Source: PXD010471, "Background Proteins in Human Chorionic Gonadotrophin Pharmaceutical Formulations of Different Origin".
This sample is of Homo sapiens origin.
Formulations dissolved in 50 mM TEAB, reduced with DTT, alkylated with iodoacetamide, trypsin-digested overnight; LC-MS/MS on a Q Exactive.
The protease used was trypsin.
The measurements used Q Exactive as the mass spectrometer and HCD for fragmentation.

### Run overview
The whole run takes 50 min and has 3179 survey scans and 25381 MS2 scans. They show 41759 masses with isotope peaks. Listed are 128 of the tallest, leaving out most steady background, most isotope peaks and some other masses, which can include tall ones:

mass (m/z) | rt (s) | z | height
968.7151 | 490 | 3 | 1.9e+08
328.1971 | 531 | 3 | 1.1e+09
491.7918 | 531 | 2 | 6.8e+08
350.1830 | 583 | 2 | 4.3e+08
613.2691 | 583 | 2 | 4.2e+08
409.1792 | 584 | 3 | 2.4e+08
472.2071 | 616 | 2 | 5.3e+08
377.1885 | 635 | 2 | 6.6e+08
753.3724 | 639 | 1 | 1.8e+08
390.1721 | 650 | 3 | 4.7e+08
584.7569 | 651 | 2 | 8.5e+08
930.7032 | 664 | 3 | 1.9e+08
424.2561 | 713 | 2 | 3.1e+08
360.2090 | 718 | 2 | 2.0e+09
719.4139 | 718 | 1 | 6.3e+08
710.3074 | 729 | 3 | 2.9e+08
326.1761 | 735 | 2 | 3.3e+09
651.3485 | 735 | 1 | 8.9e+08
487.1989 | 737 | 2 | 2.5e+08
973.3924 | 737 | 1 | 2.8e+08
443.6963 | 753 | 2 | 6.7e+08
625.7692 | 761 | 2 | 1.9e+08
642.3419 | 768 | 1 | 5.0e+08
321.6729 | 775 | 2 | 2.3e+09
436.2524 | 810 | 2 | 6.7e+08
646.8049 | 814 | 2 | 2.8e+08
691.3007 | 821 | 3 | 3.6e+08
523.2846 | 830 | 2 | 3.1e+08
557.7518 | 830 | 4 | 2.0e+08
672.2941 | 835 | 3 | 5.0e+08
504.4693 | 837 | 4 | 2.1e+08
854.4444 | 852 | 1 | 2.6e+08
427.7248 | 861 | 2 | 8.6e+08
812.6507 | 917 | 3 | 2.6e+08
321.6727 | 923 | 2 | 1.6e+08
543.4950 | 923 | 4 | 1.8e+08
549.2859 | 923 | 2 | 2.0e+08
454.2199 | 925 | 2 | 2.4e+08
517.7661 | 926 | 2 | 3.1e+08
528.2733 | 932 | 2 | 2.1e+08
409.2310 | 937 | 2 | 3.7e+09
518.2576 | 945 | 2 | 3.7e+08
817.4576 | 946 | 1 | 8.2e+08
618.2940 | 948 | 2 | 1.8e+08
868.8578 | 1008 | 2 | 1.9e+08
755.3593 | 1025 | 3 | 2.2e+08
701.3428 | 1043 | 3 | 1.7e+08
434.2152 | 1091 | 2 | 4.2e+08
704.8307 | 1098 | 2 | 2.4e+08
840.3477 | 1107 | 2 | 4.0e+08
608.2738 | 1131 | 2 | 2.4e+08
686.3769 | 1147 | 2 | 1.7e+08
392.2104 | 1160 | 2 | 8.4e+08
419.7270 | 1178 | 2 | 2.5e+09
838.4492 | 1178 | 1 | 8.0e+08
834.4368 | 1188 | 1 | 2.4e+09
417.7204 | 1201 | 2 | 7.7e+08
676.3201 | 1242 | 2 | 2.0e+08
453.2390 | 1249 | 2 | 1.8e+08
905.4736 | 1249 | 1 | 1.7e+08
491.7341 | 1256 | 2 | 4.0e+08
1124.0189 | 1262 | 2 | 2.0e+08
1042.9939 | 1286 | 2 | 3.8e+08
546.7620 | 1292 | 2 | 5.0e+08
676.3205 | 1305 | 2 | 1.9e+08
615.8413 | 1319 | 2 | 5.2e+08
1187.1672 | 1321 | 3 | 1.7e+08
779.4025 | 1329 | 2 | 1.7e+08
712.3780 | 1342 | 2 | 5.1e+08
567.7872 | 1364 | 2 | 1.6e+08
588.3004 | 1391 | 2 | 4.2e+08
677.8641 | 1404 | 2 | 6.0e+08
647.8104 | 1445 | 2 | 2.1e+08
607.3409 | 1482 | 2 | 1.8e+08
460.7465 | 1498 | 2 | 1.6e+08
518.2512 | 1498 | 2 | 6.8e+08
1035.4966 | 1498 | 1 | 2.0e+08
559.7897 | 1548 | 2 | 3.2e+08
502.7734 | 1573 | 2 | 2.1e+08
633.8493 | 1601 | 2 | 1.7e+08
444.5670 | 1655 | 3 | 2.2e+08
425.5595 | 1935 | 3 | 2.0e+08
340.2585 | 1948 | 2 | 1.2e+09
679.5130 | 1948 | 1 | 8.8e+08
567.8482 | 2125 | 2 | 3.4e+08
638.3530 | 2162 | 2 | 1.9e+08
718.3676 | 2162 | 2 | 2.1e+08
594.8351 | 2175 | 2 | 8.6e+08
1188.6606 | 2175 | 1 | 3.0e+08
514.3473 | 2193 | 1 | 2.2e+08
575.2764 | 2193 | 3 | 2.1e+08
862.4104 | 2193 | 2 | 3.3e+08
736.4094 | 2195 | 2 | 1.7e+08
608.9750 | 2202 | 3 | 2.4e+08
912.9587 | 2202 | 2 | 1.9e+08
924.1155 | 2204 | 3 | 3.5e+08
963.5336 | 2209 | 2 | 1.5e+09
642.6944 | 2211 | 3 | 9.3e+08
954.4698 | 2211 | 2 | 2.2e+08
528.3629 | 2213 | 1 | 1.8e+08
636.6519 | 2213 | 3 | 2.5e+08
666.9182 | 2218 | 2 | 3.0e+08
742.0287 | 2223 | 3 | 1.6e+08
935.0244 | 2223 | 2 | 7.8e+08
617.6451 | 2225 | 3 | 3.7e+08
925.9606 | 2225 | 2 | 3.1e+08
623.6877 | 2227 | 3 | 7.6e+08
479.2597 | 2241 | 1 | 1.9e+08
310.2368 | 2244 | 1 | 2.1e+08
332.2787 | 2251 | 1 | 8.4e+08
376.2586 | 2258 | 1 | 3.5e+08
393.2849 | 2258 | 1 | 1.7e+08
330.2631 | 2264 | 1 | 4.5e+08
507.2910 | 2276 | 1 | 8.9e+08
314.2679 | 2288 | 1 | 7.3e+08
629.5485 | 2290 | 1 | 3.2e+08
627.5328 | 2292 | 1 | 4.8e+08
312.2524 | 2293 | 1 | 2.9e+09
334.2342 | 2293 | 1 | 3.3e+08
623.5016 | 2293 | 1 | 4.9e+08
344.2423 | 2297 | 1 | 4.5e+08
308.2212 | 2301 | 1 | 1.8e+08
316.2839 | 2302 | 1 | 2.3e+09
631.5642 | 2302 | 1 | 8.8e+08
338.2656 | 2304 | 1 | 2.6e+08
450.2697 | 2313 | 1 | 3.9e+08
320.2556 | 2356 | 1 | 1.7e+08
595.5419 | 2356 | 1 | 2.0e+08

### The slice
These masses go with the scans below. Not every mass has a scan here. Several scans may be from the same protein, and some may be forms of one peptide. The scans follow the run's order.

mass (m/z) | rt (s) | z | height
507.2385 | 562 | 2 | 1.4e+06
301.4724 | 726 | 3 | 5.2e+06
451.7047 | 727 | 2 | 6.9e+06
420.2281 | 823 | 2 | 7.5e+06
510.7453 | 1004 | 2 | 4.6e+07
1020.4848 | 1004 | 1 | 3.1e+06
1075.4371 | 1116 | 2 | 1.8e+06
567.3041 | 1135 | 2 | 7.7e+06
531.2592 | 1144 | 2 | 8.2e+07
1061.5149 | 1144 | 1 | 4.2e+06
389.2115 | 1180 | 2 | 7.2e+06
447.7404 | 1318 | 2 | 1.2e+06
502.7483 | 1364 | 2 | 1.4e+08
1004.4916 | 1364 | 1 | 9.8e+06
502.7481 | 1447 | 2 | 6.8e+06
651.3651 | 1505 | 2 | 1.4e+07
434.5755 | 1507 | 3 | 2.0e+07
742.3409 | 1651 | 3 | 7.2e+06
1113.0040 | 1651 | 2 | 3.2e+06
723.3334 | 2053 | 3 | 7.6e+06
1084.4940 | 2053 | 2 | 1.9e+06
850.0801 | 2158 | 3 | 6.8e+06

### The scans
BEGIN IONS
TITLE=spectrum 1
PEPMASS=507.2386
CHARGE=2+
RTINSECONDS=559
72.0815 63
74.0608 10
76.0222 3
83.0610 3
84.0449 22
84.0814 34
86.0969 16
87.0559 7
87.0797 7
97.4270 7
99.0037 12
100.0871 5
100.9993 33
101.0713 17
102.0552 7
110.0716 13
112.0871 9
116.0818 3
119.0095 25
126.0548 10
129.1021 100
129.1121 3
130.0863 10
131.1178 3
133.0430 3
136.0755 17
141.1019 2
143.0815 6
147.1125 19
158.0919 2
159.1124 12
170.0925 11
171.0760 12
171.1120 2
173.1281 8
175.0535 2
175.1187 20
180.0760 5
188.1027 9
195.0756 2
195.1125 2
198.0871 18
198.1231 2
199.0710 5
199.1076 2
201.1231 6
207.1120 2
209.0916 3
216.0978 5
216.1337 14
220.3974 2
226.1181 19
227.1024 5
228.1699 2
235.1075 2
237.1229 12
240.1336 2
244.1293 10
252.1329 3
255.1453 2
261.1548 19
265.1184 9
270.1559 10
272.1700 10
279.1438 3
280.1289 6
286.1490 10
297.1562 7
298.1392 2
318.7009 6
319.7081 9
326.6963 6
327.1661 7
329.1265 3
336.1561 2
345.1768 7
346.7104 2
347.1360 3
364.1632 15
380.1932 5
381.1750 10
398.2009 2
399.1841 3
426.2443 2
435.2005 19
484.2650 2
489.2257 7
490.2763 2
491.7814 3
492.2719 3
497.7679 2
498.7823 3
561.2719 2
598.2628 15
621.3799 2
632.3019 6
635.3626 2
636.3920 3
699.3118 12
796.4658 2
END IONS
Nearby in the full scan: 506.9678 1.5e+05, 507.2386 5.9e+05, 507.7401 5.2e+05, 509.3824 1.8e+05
Peptide: QSVTYACNK
Certainty: almost certain
Protein: Complement decay-accelerating factor (CD55, P08174)
Explained peaks: {"72.0815": "Imm-V", "74.0608": "Imm-T", "84.0449": "Imm-Q-NH3", "84.0814": "Imm-K-NH3", "87.0559": "Imm-N", "101.0713": "a1", "129.1021": "y1-H2O", "130.0863": "y1-NH3", "136.0755": "Imm-Y", "147.1125": "y1", "188.1027": "a2", "198.0871": "b2-H2O", "199.0710": "b2-NH3", "216.0978": "b2", "244.1293": "y2-NH3", "261.1548": "y2", "297.1562": "b3-H2O", "298.1392": "b3-NH3", "336.1561": "TYA internal", "347.1360": "y3-NH3", "364.1632": "y3", "398.2009": "b4-H2O", "399.1841": "b4-NH3", "435.2005": "y4", "598.2628": "y5", "632.3019": "b6-H2O", "699.3118": "y6"}

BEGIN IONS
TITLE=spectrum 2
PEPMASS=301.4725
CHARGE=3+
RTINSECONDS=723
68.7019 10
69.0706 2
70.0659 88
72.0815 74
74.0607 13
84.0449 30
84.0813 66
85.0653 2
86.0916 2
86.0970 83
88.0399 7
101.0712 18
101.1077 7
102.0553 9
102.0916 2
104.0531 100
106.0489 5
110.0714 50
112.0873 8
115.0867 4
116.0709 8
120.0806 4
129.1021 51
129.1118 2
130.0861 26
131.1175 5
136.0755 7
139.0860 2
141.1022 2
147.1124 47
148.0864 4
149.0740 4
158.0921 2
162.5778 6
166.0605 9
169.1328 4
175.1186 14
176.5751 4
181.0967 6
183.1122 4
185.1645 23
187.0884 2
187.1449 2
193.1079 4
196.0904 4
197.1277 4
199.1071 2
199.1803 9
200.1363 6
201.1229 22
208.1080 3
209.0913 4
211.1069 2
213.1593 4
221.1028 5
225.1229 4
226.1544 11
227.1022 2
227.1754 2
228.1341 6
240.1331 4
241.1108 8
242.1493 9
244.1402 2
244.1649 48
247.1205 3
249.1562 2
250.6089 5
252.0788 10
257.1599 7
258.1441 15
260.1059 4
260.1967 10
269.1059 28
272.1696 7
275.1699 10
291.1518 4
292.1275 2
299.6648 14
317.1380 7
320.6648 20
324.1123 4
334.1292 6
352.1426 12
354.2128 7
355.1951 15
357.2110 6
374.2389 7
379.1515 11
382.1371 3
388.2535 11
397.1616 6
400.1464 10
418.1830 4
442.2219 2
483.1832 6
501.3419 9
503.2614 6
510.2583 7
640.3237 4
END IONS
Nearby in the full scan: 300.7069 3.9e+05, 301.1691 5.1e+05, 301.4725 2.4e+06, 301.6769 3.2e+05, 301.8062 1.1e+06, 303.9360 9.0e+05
Peptide: MMHMQPK
Certainty: highly likely
Protein: Prosaposin (PSAP, P07602)
Explained peaks: {"70.0659": "Imm-P", "74.0607": "y1^2+", "84.0449": "Imm-Q-NH3", "84.0813": "Imm-K-NH3", "101.0712": "Imm-Q", "101.1077": "Imm-K", "104.0531": "Imm-M", "110.0714": "Imm-H", "129.1021": "y1-H2O", "130.0861": "y1-NH3", "147.1124": "y1", "226.1544": "y2-H2O", "244.1649": "y2", "320.6648": "y5^2+", "354.2128": "y3-H2O", "355.1951": "y3-NH3", "382.1371": "b3-H2O", "397.1616": "HMQ internal", "400.1464": "b3", "503.2614": "y4", "640.3237": "y5"}

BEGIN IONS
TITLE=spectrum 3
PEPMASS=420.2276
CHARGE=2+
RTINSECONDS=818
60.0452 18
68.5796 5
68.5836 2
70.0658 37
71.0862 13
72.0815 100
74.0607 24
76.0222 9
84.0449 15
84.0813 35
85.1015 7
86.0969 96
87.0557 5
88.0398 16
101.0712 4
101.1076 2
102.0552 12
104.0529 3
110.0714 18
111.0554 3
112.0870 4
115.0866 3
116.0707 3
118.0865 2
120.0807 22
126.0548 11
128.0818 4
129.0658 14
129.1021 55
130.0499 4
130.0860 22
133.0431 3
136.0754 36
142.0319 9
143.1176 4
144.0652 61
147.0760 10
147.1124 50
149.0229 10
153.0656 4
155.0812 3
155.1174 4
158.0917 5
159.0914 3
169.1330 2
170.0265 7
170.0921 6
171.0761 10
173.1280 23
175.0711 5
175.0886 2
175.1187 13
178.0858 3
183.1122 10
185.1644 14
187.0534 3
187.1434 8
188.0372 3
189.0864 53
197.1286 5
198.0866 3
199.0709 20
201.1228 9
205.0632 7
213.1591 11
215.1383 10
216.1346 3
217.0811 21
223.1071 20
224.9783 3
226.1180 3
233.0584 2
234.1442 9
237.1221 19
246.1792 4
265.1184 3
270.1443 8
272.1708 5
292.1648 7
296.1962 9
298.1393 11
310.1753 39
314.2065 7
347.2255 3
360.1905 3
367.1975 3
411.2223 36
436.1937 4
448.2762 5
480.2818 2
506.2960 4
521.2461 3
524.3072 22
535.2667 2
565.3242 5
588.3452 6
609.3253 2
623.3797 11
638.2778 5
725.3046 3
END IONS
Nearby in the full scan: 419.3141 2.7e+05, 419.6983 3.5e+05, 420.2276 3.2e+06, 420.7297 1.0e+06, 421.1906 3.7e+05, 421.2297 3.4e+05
Peptide: DTVITYK
Certainty: almost certain
Protein: Complement decay-accelerating factor (CD55, P08174)
Explained peaks: {"72.0815": "Imm-V", "74.0607": "Imm-T", "84.0813": "Imm-K-NH3", "86.0969": "Imm-L/I", "88.0398": "a1", "101.1076": "Imm-K", "129.1021": "y1-H2O", "130.0860": "y1-NH3", "136.0754": "Imm-Y", "147.1124": "y1", "173.1280": "TV-CO internal", "183.1122": "TV-H2O internal", "185.1644": "VI-CO internal", "187.1434": "IT-CO internal", "189.0864": "a2", "197.1286": "IT-H2O internal", "199.0709": "b2-H2O", "201.1228": "TV internal", "213.1591": "VI internal", "215.1383": "IT internal", "217.0811": "b2", "237.1221": "TY-CO internal", "265.1184": "TY internal", "292.1648": "y2-H2O", "296.1962": "TVI-H2O internal", "298.1393": "b3-H2O", "310.1753": "y2", "314.2065": "TVI internal", "411.2223": "y3", "506.2960": "y4-H2O", "524.3072": "y4", "623.3797": "y5"}

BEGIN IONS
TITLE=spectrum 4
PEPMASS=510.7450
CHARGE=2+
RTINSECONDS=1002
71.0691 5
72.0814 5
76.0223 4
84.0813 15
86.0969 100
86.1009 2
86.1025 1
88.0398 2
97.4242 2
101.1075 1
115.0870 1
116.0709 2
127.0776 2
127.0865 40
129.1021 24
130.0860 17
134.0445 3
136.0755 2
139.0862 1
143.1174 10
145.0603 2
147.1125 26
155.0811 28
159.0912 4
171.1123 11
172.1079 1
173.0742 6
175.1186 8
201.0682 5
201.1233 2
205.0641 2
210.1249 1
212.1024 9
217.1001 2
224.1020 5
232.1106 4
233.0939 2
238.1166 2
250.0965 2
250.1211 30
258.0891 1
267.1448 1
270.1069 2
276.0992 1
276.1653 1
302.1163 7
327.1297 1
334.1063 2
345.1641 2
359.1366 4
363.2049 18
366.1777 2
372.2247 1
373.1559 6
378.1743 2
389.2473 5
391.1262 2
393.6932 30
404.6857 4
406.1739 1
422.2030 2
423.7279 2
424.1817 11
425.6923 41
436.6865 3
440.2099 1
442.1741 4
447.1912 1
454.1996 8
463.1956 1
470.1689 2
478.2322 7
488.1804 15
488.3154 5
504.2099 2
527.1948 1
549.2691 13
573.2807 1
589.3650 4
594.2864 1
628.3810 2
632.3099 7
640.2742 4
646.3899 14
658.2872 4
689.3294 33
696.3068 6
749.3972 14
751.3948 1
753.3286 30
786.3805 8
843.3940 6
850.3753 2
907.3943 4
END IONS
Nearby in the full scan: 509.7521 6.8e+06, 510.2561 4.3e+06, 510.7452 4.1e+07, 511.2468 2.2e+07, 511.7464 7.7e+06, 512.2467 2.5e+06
Peptide: LGPGM(+15.99)ADICK
Certainty: almost certain
Protein: Prosaposin (PSAP, P07602)
Explained peaks: {"84.0813": "Imm-K-NH3", "86.0969": "Imm-L/I", "88.0398": "Imm-D", "101.1075": "Imm-K", "127.0865": "GP-CO internal", "129.1021": "y1-H2O", "130.0860": "y1-NH3", "143.1174": "a2", "147.1125": "y1", "155.0811": "GP internal", "171.1123": "b2", "205.0641": "GM(+15.99) internal", "212.1024": "GPG internal", "217.1001": "IC internal", "232.1106": "y2-H2O", "233.0939": "y2-NH3", "250.1211": "y2", "276.0992": "GM(+15.99)A internal", "302.1163": "PGM(+15.99) internal", "334.1063": "M(+15.99)AD internal", "359.1366": "GPGM(+15.99) internal", "363.2049": "y3", "373.1559": "PGM(+15.99)A internal", "391.1262": "GM(+15.99)AD internal", "393.6932": "y8-CH4SO^2+", "422.2030": "y9-CH4SO^2+", "425.6923": "y8^2+", "447.1912": "M(+15.99)ADI internal", "454.1996": "y9^2+", "478.2322": "y4", "488.1804": "PGM(+15.99)AD internal", "549.2691": "y5", "594.2864": "b7-CH4SO", "632.3099": "y6-CH4SO", "640.2742": "b7-H2O", "658.2872": "b7", "689.3294": "y7-CH4SO", "696.3068": "y6", "753.3286": "y7", "786.3805": "y8-CH4SO", "850.3753": "y8", "907.3943": "y9"}

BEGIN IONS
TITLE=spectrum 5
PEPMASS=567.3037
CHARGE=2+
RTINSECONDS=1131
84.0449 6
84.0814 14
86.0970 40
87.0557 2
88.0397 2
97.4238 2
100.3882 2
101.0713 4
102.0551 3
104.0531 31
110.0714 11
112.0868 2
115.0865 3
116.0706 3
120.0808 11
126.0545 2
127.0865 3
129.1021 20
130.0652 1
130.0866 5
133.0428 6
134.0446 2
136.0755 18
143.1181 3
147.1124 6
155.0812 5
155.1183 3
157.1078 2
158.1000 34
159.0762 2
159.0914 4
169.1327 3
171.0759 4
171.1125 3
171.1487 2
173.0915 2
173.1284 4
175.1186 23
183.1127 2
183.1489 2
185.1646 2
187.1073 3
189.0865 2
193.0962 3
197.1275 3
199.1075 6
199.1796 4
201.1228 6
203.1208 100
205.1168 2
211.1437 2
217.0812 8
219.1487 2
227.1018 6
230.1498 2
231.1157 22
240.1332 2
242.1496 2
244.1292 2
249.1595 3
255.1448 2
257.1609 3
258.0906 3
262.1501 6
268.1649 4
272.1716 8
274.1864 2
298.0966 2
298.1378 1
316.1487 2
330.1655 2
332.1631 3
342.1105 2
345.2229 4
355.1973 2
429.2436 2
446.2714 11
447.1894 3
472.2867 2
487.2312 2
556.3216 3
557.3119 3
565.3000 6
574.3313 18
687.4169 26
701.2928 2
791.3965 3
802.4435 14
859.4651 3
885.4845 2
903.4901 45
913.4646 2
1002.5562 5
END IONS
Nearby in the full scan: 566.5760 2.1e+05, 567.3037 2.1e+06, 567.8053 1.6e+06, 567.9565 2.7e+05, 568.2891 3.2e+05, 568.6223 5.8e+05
Peptide: MVTDIQTAVR
Certainty: almost certain
Protein: Prosaposin (PSAP, P07602)
Explained peaks: {"84.0449": "Imm-Q-NH3", "86.0970": "Imm-L/I", "88.0397": "Imm-D", "101.0713": "Imm-Q", "104.0531": "Imm-M", "112.0868": "Imm-R-NH3", "143.1181": "AV-CO internal", "155.0812": "TA-H2O internal", "157.1078": "y1-H2O", "171.1125": "AV internal", "173.0915": "TA internal", "173.1284": "VT-CO internal", "175.1186": "y1", "183.1127": "VT-H2O internal", "189.0865": "TD-CO internal", "201.1228": "VT internal", "203.1208": "a2", "217.0812": "TD internal", "231.1157": "b2", "242.1496": "IQ internal", "257.1609": "y2-NH3", "274.1864": "y2", "298.1378": "VTD-H2O internal", "316.1487": "VTD internal", "330.1655": "TDI internal", "332.1631": "b3", "345.2229": "y3", "429.2436": "y4-NH3", "446.2714": "y4", "447.1894": "b4", "556.3216": "y5-H2O", "574.3313": "y5", "687.4169": "y6", "802.4435": "y7", "885.4845": "y8-H2O", "903.4901": "y8", "1002.5562": "y9"}

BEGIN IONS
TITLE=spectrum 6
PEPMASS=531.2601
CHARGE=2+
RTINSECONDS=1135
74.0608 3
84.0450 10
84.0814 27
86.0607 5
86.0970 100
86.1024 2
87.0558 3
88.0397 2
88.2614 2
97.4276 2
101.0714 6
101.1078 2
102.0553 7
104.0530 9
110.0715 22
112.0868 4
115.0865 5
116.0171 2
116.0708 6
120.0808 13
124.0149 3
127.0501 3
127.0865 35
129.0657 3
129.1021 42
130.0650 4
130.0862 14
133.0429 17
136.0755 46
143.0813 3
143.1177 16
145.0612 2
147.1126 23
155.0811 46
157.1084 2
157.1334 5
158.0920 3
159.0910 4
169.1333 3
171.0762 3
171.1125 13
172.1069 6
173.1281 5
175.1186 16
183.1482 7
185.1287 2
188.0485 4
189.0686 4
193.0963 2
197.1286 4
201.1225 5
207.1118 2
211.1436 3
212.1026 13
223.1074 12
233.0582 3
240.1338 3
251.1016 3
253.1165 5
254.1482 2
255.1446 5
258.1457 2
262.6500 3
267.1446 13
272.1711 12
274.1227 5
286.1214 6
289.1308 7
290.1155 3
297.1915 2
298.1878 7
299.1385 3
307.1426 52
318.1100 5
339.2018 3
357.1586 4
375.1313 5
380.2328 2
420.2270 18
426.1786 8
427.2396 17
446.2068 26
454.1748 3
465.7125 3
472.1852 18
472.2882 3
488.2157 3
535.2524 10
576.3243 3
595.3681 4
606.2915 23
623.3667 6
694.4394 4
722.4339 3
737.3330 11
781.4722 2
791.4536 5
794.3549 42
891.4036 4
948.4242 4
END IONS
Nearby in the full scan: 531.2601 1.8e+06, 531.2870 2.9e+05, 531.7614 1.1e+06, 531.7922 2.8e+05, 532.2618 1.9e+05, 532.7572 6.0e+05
Compared with scan 4, the neutral mass is about 41.03 Da heavier. The peaks in common include that scan's b2 and y1. Moved by the same mass, divided by the ion's charge: scan 4's y6 to 737.3330, y7 to 794.3549, y8 to 891.4036, y8^2+ to 446.2068, y9 to 948.4242.
Peptide: LGPGMADIC(+57.02)K
Certainty: almost certain
Protein: Prosaposin (PSAP, P07602)
Explained peaks: {"84.0814": "Imm-K-NH3", "86.0970": "Imm-L/I", "88.0397": "Imm-D", "101.1078": "Imm-K", "104.0530": "Imm-M", "129.1021": "y1-H2O", "130.0862": "y1-NH3", "133.0429": "Imm-C(cam)", "143.1177": "a2", "147.1126": "y1", "171.1125": "b2", "212.1026": "GPG internal", "286.1214": "PGM internal", "289.1308": "y2-H2O", "290.1155": "y2-NH3", "307.1426": "y2", "318.1100": "MAD internal", "357.1586": "PGMA internal", "375.1313": "GMAD internal", "420.2270": "y3", "446.2068": "y8^2+", "465.7125": "y9-H2O^2+", "472.1852": "PGMAD internal", "535.2524": "y4", "606.2915": "y5", "737.3330": "y6", "794.3549": "y7", "891.4036": "y8", "948.4242": "y9"}

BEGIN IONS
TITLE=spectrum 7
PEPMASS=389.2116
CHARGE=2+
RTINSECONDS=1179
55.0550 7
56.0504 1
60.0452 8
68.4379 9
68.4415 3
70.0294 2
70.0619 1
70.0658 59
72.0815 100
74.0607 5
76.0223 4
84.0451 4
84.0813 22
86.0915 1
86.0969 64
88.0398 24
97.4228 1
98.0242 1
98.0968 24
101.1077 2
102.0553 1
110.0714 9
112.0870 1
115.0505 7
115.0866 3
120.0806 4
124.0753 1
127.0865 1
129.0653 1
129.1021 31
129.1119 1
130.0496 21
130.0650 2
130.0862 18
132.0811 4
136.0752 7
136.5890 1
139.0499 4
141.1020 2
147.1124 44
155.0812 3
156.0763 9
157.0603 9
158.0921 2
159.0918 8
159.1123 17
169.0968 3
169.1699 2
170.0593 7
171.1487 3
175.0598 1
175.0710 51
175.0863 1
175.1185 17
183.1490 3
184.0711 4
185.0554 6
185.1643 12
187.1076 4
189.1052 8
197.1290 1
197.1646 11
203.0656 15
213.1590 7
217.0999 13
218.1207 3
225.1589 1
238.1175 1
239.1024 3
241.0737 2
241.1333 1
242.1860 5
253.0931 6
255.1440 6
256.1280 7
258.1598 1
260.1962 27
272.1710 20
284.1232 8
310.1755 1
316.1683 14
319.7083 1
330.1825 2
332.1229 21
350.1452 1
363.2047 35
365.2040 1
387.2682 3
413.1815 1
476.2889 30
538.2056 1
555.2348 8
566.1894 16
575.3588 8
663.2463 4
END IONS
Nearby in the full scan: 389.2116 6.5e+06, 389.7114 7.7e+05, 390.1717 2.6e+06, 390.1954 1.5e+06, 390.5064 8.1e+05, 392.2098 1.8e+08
Peptide: DSVICLK
Certainty: almost certain
Protein: Complement decay-accelerating factor (CD55, P08174)
Explained peaks: {"60.0452": "Imm-S", "72.0815": "Imm-V", "84.0813": "Imm-K-NH3", "86.0969": "Imm-L/I", "88.0398": "a1", "101.1077": "Imm-K", "129.1021": "y1-H2O", "130.0862": "y1-NH3", "147.1124": "y1", "159.1123": "SV-CO internal", "169.0968": "SV-H2O internal", "175.0710": "a2", "185.0554": "b2-H2O", "185.1643": "VI-CO internal", "187.1076": "SV internal", "189.1052": "IC-CO internal", "203.0656": "b2", "213.1590": "VI internal", "217.0999": "IC internal", "242.1860": "y2-H2O", "260.1962": "y2", "284.1232": "b3-H2O", "316.1683": "VIC internal", "330.1825": "ICL internal", "363.2047": "y3", "476.2889": "y4", "575.3588": "y5"}

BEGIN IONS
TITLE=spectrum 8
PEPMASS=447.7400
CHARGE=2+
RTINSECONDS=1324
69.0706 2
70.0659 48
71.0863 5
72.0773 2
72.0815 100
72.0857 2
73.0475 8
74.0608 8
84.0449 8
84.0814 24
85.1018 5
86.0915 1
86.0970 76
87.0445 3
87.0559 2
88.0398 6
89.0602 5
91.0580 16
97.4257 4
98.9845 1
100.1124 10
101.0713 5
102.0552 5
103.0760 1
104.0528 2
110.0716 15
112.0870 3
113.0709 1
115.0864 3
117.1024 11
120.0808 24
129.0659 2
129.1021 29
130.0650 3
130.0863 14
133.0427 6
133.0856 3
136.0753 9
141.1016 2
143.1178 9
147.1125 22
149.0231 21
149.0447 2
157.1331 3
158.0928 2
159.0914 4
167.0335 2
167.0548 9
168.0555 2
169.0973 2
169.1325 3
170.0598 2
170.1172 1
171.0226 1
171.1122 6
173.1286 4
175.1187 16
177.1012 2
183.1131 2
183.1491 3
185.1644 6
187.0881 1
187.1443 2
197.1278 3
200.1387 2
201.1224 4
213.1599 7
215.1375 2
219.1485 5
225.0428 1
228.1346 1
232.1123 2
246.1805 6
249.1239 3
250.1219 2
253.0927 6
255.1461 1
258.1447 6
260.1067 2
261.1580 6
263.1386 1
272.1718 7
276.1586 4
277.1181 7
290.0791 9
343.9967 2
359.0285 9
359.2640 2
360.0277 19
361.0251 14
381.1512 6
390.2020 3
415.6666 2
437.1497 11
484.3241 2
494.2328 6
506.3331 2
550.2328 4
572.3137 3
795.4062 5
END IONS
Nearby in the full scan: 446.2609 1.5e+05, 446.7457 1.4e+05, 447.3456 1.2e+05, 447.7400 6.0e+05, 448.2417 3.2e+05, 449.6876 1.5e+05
Peptide: VC(+57.02)EFLVK
Certainty: highly likely
Protein: Prosaposin (PSAP, P07602)
Explained peaks: {"72.0815": "Imm-V", "84.0449": "Imm-E-H2O", "84.0814": "Imm-K-NH3", "86.0970": "Imm-L/I", "102.0552": "Imm-E", "120.0808": "Imm-F", "129.1021": "y1-H2O", "130.0863": "y1-NH3", "133.0427": "Imm-C(cam)", "147.1125": "y1", "232.1123": "a2", "246.1805": "y2", "260.1067": "b2", "359.2640": "y3", "390.2020": "EFL internal", "437.1497": "C(+57.02)EF internal", "506.3331": "y4", "550.2328": "C(+57.02)EFL internal", "795.4062": "y6"}

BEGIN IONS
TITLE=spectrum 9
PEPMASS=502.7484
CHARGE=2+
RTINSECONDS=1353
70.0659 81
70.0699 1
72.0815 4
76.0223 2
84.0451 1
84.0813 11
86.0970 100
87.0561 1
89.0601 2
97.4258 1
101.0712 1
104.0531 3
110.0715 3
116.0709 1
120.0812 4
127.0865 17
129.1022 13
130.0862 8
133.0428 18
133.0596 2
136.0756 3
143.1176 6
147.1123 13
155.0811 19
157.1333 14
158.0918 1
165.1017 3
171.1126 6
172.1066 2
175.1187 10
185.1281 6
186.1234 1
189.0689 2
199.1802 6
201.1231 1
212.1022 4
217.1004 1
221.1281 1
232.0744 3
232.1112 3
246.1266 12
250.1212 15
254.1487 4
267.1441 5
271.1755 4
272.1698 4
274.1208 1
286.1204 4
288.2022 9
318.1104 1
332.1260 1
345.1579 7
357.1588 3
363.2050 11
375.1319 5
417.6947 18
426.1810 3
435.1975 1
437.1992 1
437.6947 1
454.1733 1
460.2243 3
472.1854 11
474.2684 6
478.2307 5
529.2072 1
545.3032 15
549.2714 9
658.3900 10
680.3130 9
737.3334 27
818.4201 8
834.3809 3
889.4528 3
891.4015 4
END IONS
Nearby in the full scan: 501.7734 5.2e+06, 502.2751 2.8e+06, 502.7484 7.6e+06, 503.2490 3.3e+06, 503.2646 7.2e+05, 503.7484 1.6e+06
Compared with scan 6, this peptide measures about 57.02 Da lighter. Recurring here: scan 6's b2 and y1. Shifted by that mass: that scan's y2 to 250.1212, y3 to 363.2050, y4 to 478.2307, y5 to 549.2714, y6 to 680.3130.
Peptide: LGPGMADICK
Certainty: almost certain
Protein: Prosaposin (PSAP, P07602)
Explained peaks: {"70.0659": "Imm-P", "84.0813": "Imm-K-NH3", "86.0970": "Imm-L/I", "104.0531": "Imm-M", "127.0865": "GP-CO internal", "129.1022": "y1-H2O", "130.0862": "y1-NH3", "143.1176": "a2", "147.1123": "y1", "155.0811": "GP internal", "171.1126": "b2", "189.0689": "GM internal", "212.1022": "GPG internal", "217.1004": "IC internal", "232.1112": "y2-H2O", "250.1212": "y2", "286.1204": "PGM internal", "318.1104": "MAD internal", "332.1260": "DIC internal", "357.1588": "PGMA internal", "363.2050": "y3", "375.1319": "GMAD internal", "417.6947": "y8^2+", "437.1992": "y9-H2O^2+", "437.6947": "y9-NH3^2+", "460.2243": "y4-H2O", "472.1854": "PGMAD internal", "478.2307": "y4", "549.2714": "y5", "680.3130": "y6", "737.3334": "y7", "834.3809": "y8", "891.4015": "y9"}

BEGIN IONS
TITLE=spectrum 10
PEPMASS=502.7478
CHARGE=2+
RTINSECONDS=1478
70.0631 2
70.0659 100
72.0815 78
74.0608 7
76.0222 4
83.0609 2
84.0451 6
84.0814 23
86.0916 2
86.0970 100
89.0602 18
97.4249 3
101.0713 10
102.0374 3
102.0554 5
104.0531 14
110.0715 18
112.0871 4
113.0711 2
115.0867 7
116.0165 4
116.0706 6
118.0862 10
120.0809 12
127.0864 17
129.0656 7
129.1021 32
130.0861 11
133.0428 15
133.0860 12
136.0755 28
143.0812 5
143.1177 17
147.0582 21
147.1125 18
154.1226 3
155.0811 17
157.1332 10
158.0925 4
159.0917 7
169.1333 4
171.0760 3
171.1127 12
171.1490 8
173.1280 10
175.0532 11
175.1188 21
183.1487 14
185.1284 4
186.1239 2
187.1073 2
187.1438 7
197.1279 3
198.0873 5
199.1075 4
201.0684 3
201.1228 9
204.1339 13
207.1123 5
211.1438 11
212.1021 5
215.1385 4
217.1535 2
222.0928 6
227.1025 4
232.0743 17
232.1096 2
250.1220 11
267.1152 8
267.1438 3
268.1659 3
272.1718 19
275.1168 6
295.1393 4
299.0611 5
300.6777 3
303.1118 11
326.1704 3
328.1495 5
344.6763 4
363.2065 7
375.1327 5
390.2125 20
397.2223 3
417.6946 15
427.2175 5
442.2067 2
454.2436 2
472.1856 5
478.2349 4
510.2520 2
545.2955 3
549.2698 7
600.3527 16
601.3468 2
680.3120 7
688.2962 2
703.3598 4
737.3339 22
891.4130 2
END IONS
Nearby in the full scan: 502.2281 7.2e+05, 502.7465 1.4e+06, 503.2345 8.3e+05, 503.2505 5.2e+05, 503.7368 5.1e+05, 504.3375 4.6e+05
Same precursor as scan 9, but 2 min later. Shared peaks include scan 9's y2, y3, y4, y5, y6, y7, y8^2+ and y9.
Peptide: LGPGMADICK
Certainty: almost certain
Protein: Prosaposin (PSAP, P07602)
Explained peaks: {"70.0659": "Imm-P", "84.0814": "Imm-K-NH3", "86.0970": "Imm-L/I", "104.0531": "Imm-M", "129.1021": "y1-H2O", "130.0861": "y1-NH3", "143.1177": "a2", "147.1125": "y1", "171.1127": "b2", "212.1021": "GPG internal", "232.1096": "y2-H2O", "250.1220": "y2", "268.1659": "b3", "363.2065": "y3", "375.1327": "GMAD internal", "417.6946": "y8^2+", "472.1856": "PGMAD internal", "478.2349": "y4", "549.2698": "y5", "680.3120": "y6", "737.3339": "y7", "891.4130": "y9"}

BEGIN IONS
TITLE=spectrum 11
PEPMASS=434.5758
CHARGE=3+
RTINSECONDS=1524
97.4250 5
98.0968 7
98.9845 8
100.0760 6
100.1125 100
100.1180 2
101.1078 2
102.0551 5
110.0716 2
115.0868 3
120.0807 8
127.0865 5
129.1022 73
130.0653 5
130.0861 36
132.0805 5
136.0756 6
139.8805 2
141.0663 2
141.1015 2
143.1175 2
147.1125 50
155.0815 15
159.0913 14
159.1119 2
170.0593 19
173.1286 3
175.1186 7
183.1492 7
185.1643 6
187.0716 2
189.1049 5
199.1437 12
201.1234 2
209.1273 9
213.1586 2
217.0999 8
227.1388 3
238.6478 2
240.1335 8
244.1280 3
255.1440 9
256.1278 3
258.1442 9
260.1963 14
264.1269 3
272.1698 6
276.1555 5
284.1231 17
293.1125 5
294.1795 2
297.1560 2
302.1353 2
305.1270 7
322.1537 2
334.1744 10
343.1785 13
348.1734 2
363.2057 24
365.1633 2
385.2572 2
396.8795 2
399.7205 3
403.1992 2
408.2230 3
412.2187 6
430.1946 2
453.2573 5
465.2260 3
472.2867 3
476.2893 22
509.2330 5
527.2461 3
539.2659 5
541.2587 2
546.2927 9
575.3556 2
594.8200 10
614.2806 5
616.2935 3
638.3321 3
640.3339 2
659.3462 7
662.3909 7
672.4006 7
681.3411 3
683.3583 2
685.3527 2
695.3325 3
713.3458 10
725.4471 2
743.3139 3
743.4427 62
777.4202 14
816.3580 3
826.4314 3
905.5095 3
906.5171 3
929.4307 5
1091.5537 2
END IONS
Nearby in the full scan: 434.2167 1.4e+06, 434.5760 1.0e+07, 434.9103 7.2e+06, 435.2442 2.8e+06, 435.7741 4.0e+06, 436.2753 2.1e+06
Relative to scan 7, this peptide measures about 524.30 Da heavier. Shared peaks include scan 7's y1, y2, y3, y4 and y5.
Peptide: IPGEKDSVICLK
Certainty: almost certain
Protein: Complement decay-accelerating factor (CD55, P08174)
Explained peaks: {"101.1078": "Imm-K", "102.0551": "Imm-E", "129.1022": "y1-H2O", "130.0861": "y1-NH3", "147.1125": "y1", "183.1492": "a2", "238.6478": "y4^2+", "260.1963": "y2", "284.1231": "PGE internal", "302.1353": "DSV internal", "363.2057": "y3", "396.8795": "y11^3+", "403.1992": "SVIC internal", "412.2187": "PGEK internal", "430.1946": "GEKD internal", "453.2573": "y8^2+", "476.2893": "y4", "527.2461": "PGEKD internal", "546.2927": "y10^2+", "575.3556": "y5", "594.8200": "y11^2+", "614.2806": "PGEKDS internal", "640.3339": "b6", "662.3909": "y6", "777.4202": "y7", "826.4314": "b8", "905.5095": "y8", "906.5171": "y8 iso1"}

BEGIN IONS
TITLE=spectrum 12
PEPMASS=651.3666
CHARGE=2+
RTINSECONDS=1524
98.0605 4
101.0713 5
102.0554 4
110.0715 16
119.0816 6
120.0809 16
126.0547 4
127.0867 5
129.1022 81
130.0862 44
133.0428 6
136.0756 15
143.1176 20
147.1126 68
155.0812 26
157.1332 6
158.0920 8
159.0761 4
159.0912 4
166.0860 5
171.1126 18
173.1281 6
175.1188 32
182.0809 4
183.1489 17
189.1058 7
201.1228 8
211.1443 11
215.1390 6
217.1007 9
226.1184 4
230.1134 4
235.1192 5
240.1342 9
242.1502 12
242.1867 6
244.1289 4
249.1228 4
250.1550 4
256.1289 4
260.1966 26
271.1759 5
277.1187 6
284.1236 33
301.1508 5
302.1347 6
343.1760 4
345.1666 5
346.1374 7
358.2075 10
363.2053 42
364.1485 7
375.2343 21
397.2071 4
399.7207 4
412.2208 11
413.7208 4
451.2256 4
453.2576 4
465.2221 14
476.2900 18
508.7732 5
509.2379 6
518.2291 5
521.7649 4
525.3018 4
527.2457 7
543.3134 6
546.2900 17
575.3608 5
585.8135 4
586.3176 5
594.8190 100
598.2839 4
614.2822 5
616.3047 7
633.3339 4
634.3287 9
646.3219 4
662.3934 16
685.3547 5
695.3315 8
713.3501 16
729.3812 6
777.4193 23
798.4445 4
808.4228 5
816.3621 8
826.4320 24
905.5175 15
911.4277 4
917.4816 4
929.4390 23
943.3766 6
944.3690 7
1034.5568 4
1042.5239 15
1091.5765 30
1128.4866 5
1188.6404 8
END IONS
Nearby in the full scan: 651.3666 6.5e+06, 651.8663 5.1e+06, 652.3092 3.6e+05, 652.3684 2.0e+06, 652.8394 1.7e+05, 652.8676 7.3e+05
The same neutral mass as scan 11, at another charge and at about the same time. The peaks in common include scan 11's y4, y5, y6, y7, y8, y8^2+, y10^2+ and y11^2+.
Peptide: IPGEKDSVICLK
Certainty: almost certain
Protein: Complement decay-accelerating factor (CD55, P08174)
Explained peaks: {"102.0554": "Imm-E", "127.0867": "PG-CO internal", "129.1022": "y1-H2O", "130.0862": "y1-NH3", "147.1126": "y1", "155.0812": "PG internal", "183.1489": "a2", "189.1058": "IC-CO internal", "211.1443": "b2", "217.1007": "IC internal", "242.1867": "y2-H2O", "244.1289": "KD internal", "250.1550": "b3-H2O", "260.1966": "y2", "284.1236": "PGE internal", "302.1347": "DSV internal", "363.2053": "y3", "397.2071": "b4", "412.2208": "PGEK internal", "413.7208": "b8^2+", "453.2576": "y8^2+", "476.2900": "y4", "508.7732": "y9-H2O^2+", "521.7649": "b10^2+", "525.3018": "b5", "527.2457": "PGEKD internal", "546.2900": "y10^2+", "575.3608": "y5", "585.8135": "y11-H2O^2+", "586.3176": "y11-H2O^2+ iso1", "594.8190": "y11^2+", "614.2822": "PGEKDS internal", "662.3934": "y6", "777.4193": "y7", "808.4228": "b8-H2O", "826.4320": "b8", "905.5175": "y8", "1034.5568": "y9", "1042.5239": "b10", "1091.5765": "y10", "1188.6404": "y11"}

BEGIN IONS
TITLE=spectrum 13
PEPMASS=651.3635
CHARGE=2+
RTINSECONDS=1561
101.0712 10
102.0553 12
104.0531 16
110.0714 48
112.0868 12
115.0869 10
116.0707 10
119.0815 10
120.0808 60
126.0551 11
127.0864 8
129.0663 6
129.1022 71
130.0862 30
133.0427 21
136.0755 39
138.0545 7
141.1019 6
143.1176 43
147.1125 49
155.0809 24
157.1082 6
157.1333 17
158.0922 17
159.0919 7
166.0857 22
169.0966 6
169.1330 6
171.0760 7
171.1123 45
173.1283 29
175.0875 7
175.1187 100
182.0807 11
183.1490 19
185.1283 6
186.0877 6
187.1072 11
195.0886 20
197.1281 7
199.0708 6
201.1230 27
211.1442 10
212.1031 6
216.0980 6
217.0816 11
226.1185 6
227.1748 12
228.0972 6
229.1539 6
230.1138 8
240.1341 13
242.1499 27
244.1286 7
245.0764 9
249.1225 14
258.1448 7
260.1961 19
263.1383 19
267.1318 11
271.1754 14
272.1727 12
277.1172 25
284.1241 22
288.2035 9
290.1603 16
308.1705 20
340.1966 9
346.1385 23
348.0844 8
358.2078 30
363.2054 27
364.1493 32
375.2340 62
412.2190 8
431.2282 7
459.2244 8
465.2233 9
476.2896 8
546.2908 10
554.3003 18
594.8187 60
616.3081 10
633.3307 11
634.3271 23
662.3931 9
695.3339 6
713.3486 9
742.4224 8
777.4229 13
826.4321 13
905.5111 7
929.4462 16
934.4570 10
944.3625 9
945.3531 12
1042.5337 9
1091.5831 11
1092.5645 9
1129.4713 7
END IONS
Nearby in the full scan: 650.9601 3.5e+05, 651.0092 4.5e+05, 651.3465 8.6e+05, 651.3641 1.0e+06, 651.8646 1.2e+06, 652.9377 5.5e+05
The same precursor as scan 12. Shared peaks include scan 12's y3, y4, y6, y7, y8, y10, y10^2+ and y11^2+.
Peptide: IPGEKDSVICLK
Certainty: almost certain
Protein: Complement decay-accelerating factor (CD55, P08174)
Explained peaks: {"102.0553": "Imm-E", "129.1022": "y1-H2O", "130.0862": "y1-NH3", "147.1125": "y1", "183.1490": "a2", "211.1442": "b2", "260.1961": "y2", "363.2054": "y3", "476.2896": "y4", "546.2908": "y10^2+", "594.8187": "y11^2+", "662.3931": "y6", "777.4229": "y7", "826.4321": "b8", "905.5111": "y8", "1042.5337": "b10", "1091.5831": "y10"}

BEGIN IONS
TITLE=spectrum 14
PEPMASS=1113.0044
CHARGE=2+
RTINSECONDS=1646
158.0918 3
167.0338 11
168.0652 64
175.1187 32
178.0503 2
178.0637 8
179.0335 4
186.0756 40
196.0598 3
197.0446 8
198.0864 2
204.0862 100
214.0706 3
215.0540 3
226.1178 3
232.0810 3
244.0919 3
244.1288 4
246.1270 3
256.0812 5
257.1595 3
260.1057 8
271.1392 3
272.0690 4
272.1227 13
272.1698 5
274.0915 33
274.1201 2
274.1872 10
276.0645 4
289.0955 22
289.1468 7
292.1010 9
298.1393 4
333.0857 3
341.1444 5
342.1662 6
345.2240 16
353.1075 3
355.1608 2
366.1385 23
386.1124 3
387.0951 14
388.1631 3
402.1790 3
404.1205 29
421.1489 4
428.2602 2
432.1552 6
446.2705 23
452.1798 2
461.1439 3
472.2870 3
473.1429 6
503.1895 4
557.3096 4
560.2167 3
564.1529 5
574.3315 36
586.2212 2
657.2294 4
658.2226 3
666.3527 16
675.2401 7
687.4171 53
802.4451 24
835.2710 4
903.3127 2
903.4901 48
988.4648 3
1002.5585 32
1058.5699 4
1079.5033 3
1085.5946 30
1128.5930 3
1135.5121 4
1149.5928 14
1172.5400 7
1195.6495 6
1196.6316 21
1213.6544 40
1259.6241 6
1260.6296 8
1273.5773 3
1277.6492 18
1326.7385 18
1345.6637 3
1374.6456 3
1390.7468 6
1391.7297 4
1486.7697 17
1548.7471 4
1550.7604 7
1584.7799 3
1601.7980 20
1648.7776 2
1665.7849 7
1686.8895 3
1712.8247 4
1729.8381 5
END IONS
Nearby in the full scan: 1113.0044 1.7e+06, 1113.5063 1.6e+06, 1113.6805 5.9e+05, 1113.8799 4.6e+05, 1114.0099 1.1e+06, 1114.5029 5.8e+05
Relative to scan 5, the neutral mass is about 1091.40 Da heavier. Shared peaks include that scan's y2, y3, y4, y5, y6, y7, y8 and y9.
Peptide: GDVC(+57.02)QDC(+57.02)IQM(+15.99)VTDIQTAVR
Certainty: almost certain
Protein: Prosaposin (PSAP, P07602)
Explained peaks: {"158.0918": "y1-NH3", "175.1187": "y1", "244.1288": "a3", "257.1595": "y2-NH3", "272.1227": "b3", "274.1872": "y2", "345.2240": "y3", "388.1631": "VC(+57.02)Q internal", "402.1790": "C(+57.02)IQ internal", "404.1205": "C(+57.02)QD internal", "428.2602": "y4-H2O", "432.1552": "b4", "446.2705": "y4", "503.1895": "DVC(+57.02)Q internal", "557.3096": "y5-NH3", "560.2167": "b5", "564.1529": "C(+57.02)QDC(+57.02) internal", "574.3315": "y5", "657.2294": "b6-H2O", "675.2401": "b6", "687.4171": "y6", "802.4451": "y7", "835.2710": "b7", "903.4901": "y8", "1002.5585": "y9", "1085.5946": "y10-CH4SO", "1149.5928": "y10", "1213.6544": "y11-CH4SO", "1260.6296": "y11-NH3", "1277.6492": "y11", "1326.7385": "y12-CH4SO", "1390.7468": "y12", "1486.7697": "y13-CH4SO", "1550.7604": "y13", "1601.7980": "y14-CH4SO", "1648.7776": "y14-NH3", "1665.7849": "y14"}

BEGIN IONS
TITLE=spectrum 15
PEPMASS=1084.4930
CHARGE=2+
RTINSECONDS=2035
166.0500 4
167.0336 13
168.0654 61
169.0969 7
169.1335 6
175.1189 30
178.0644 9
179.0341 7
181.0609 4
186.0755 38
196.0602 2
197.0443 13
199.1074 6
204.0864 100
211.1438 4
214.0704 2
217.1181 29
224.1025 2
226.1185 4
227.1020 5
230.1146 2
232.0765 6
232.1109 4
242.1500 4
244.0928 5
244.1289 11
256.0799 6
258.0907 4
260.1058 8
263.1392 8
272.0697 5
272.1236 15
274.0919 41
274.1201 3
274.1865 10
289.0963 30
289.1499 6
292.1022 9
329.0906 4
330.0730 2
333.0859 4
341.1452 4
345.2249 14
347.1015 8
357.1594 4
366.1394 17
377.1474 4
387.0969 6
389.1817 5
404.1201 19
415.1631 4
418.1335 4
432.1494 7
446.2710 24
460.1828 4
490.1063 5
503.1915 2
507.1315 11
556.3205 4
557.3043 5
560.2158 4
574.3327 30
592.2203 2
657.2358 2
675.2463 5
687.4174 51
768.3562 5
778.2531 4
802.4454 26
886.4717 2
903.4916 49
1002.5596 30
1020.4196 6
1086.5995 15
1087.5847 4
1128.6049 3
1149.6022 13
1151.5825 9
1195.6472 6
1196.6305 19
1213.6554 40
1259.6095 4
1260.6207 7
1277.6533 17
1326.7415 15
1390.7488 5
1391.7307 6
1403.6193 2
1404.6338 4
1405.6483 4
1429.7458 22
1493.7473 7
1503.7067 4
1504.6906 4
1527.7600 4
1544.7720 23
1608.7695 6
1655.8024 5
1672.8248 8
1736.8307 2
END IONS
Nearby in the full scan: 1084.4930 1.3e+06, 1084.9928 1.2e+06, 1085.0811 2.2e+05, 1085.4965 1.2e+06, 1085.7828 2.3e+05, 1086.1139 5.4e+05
Compared with scan 14, the neutral mass is about 57.02 Da lighter. Shared peaks include that scan's y5, y6, y7, y8, y9, y10, y11 and y12. Shifted by that mass: scan 14's b5 to 503.1915 (b4 here), b7 to 778.2531 (b6 here).
Peptide: DVC(+57.02)QDC(+57.02)IQM(+15.99)VTDIQTAVR
Certainty: almost certain
Protein: Prosaposin (PSAP, P07602)
Explained peaks: {"175.1189": "y1", "274.1865": "y2", "345.2249": "y3", "446.2710": "y4", "503.1915": "b4", "556.3205": "y5-H2O", "557.3043": "y5-NH3", "574.3327": "y5", "687.4174": "y6", "778.2531": "b6", "802.4454": "y7", "886.4717": "y8-NH3", "903.4916": "y8", "1002.5596": "y9", "1149.6022": "y10", "1213.6554": "y11-CH4SO", "1260.6207": "y11-NH3", "1277.6533": "y11", "1326.7415": "y12-CH4SO", "1390.7488": "y12"}

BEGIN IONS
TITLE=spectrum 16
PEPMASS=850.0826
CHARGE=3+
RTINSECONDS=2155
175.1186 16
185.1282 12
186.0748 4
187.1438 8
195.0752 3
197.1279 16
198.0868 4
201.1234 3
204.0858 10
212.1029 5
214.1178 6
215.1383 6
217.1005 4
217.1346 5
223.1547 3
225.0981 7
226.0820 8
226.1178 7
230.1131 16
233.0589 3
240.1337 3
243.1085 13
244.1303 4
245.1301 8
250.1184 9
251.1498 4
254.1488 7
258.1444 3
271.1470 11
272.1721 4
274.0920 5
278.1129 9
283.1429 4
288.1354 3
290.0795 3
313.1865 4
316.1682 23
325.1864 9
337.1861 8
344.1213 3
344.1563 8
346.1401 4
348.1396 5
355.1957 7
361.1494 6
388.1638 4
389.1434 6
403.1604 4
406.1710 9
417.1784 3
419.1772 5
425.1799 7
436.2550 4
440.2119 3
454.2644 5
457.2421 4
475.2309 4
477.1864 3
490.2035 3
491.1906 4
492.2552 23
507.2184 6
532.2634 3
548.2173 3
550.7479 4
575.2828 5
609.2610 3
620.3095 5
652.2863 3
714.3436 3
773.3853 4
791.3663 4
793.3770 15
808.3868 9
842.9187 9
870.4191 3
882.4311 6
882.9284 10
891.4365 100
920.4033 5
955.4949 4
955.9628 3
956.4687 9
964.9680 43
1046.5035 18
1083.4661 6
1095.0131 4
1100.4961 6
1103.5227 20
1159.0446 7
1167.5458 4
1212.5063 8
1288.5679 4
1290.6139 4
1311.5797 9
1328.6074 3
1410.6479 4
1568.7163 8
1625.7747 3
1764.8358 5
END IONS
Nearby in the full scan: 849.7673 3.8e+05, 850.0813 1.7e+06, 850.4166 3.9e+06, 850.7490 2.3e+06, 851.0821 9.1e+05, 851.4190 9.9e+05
Peptide: ITQNYFPVGTVVEYEC(+57.02)RPGYR
Certainty: almost certain
Protein: Complement decay-accelerating factor (CD55, P08174)
Explained peaks: {"175.1186": "y1", "187.1438": "a2", "197.1279": "b2-H2O", "201.1234": "TV internal", "212.1029": "TQ-H2O internal", "215.1383": "b2", "217.1346": "FP-CO internal", "230.1131": "TQ internal", "240.1337": "VGT-H2O internal", "243.1085": "QN internal", "245.1301": "FP internal", "250.1184": "NY-CO internal", "254.1488": "PVG internal", "258.1444": "VGT internal", "278.1129": "NY internal", "290.0795": "EC(+57.02) internal", "316.1682": "y5-NH3^2+", "325.1864": "b3-H2O", "344.1563": "TQN internal", "355.1957": "PVGT internal", "406.1710": "QNY internal", "425.1799": "NYF internal", "440.2119": "b4-NH3", "454.2644": "PVGTV internal", "457.2421": "b4", "475.2309": "y4-NH3", "492.2552": "y4", "507.2184": "TQNY internal", "550.7479": "y8^2+", "620.3095": "b5", "714.3436": "y11^2+", "791.3663": "y6-NH3", "793.3770": "y13^2+", "808.3868": "y6", "842.9187": "y14^2+", "882.4311": "y15-H2O^2+", "882.9284": "y15-NH3^2+", "891.4365": "y15^2+", "920.4033": "y7-NH3", "955.9628": "y16-H2O^2+", "956.4687": "y16-NH3^2+", "964.9680": "y16^2+", "1046.5035": "y17^2+", "1083.4661": "y8-NH3", "1095.0131": "y18-NH3^2+", "1100.4961": "y8", "1103.5227": "y18^2+", "1159.0446": "y19-NH3^2+", "1167.5458": "y19^2+", "1212.5063": "y9-NH3", "1311.5797": "y10-NH3", "1328.6074": "y10", "1410.6479": "y11-NH3", "1568.7163": "y13-NH3", "1764.8358": "y15-NH3"}

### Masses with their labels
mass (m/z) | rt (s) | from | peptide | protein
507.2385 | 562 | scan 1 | QSVTYACNK | CD55
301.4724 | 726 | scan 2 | MMHMQPK | PSAP
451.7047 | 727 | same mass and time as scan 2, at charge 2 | MMHMQPK | PSAP
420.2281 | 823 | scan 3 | DTVITYK | CD55
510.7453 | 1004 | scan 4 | LGPGM(+15.99)ADICK | PSAP
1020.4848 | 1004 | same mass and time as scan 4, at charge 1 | LGPGM(+15.99)ADICK | PSAP
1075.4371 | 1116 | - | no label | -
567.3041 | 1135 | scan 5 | MVTDIQTAVR | PSAP
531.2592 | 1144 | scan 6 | LGPGMADIC(+57.02)K | PSAP
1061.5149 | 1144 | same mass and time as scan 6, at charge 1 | LGPGMADIC(+57.02)K | PSAP
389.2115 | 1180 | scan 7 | DSVICLK | CD55
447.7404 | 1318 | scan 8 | VC(+57.02)EFLVK | PSAP
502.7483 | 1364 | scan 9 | LGPGMADICK | PSAP
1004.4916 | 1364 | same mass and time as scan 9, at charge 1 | LGPGMADICK | PSAP
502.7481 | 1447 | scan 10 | LGPGMADICK | PSAP
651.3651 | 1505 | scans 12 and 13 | IPGEKDSVICLK | CD55
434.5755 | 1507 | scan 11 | IPGEKDSVICLK | CD55
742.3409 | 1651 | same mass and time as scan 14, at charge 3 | GDVC(+57.02)QDC(+57.02)IQM(+15.99)VTDIQTAVR | PSAP
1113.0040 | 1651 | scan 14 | GDVC(+57.02)QDC(+57.02)IQM(+15.99)VTDIQTAVR | PSAP
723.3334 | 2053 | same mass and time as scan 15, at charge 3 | DVC(+57.02)QDC(+57.02)IQM(+15.99)VTDIQTAVR | PSAP
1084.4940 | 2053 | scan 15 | DVC(+57.02)QDC(+57.02)IQM(+15.99)VTDIQTAVR | PSAP
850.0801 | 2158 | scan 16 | ITQNYFPVGTVVEYEC(+57.02)RPGYR | CD55

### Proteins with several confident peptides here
- Scans 1, 3, 7, 11, 12, 13 and 16: 5 peptides of Complement decay-accelerating factor (CD55, P08174). These scans cover residues 58-64, 72-83, 114-134 and 247-255 of its 381 residues.
- Scans 2, 4, 5, 6, 8, 9, 10, 14 and 15: 6 peptides of Prosaposin (PSAP, P07602). These scans cover residues 195-213, 233-242, 256-262 and 317-323 of its 524 residues.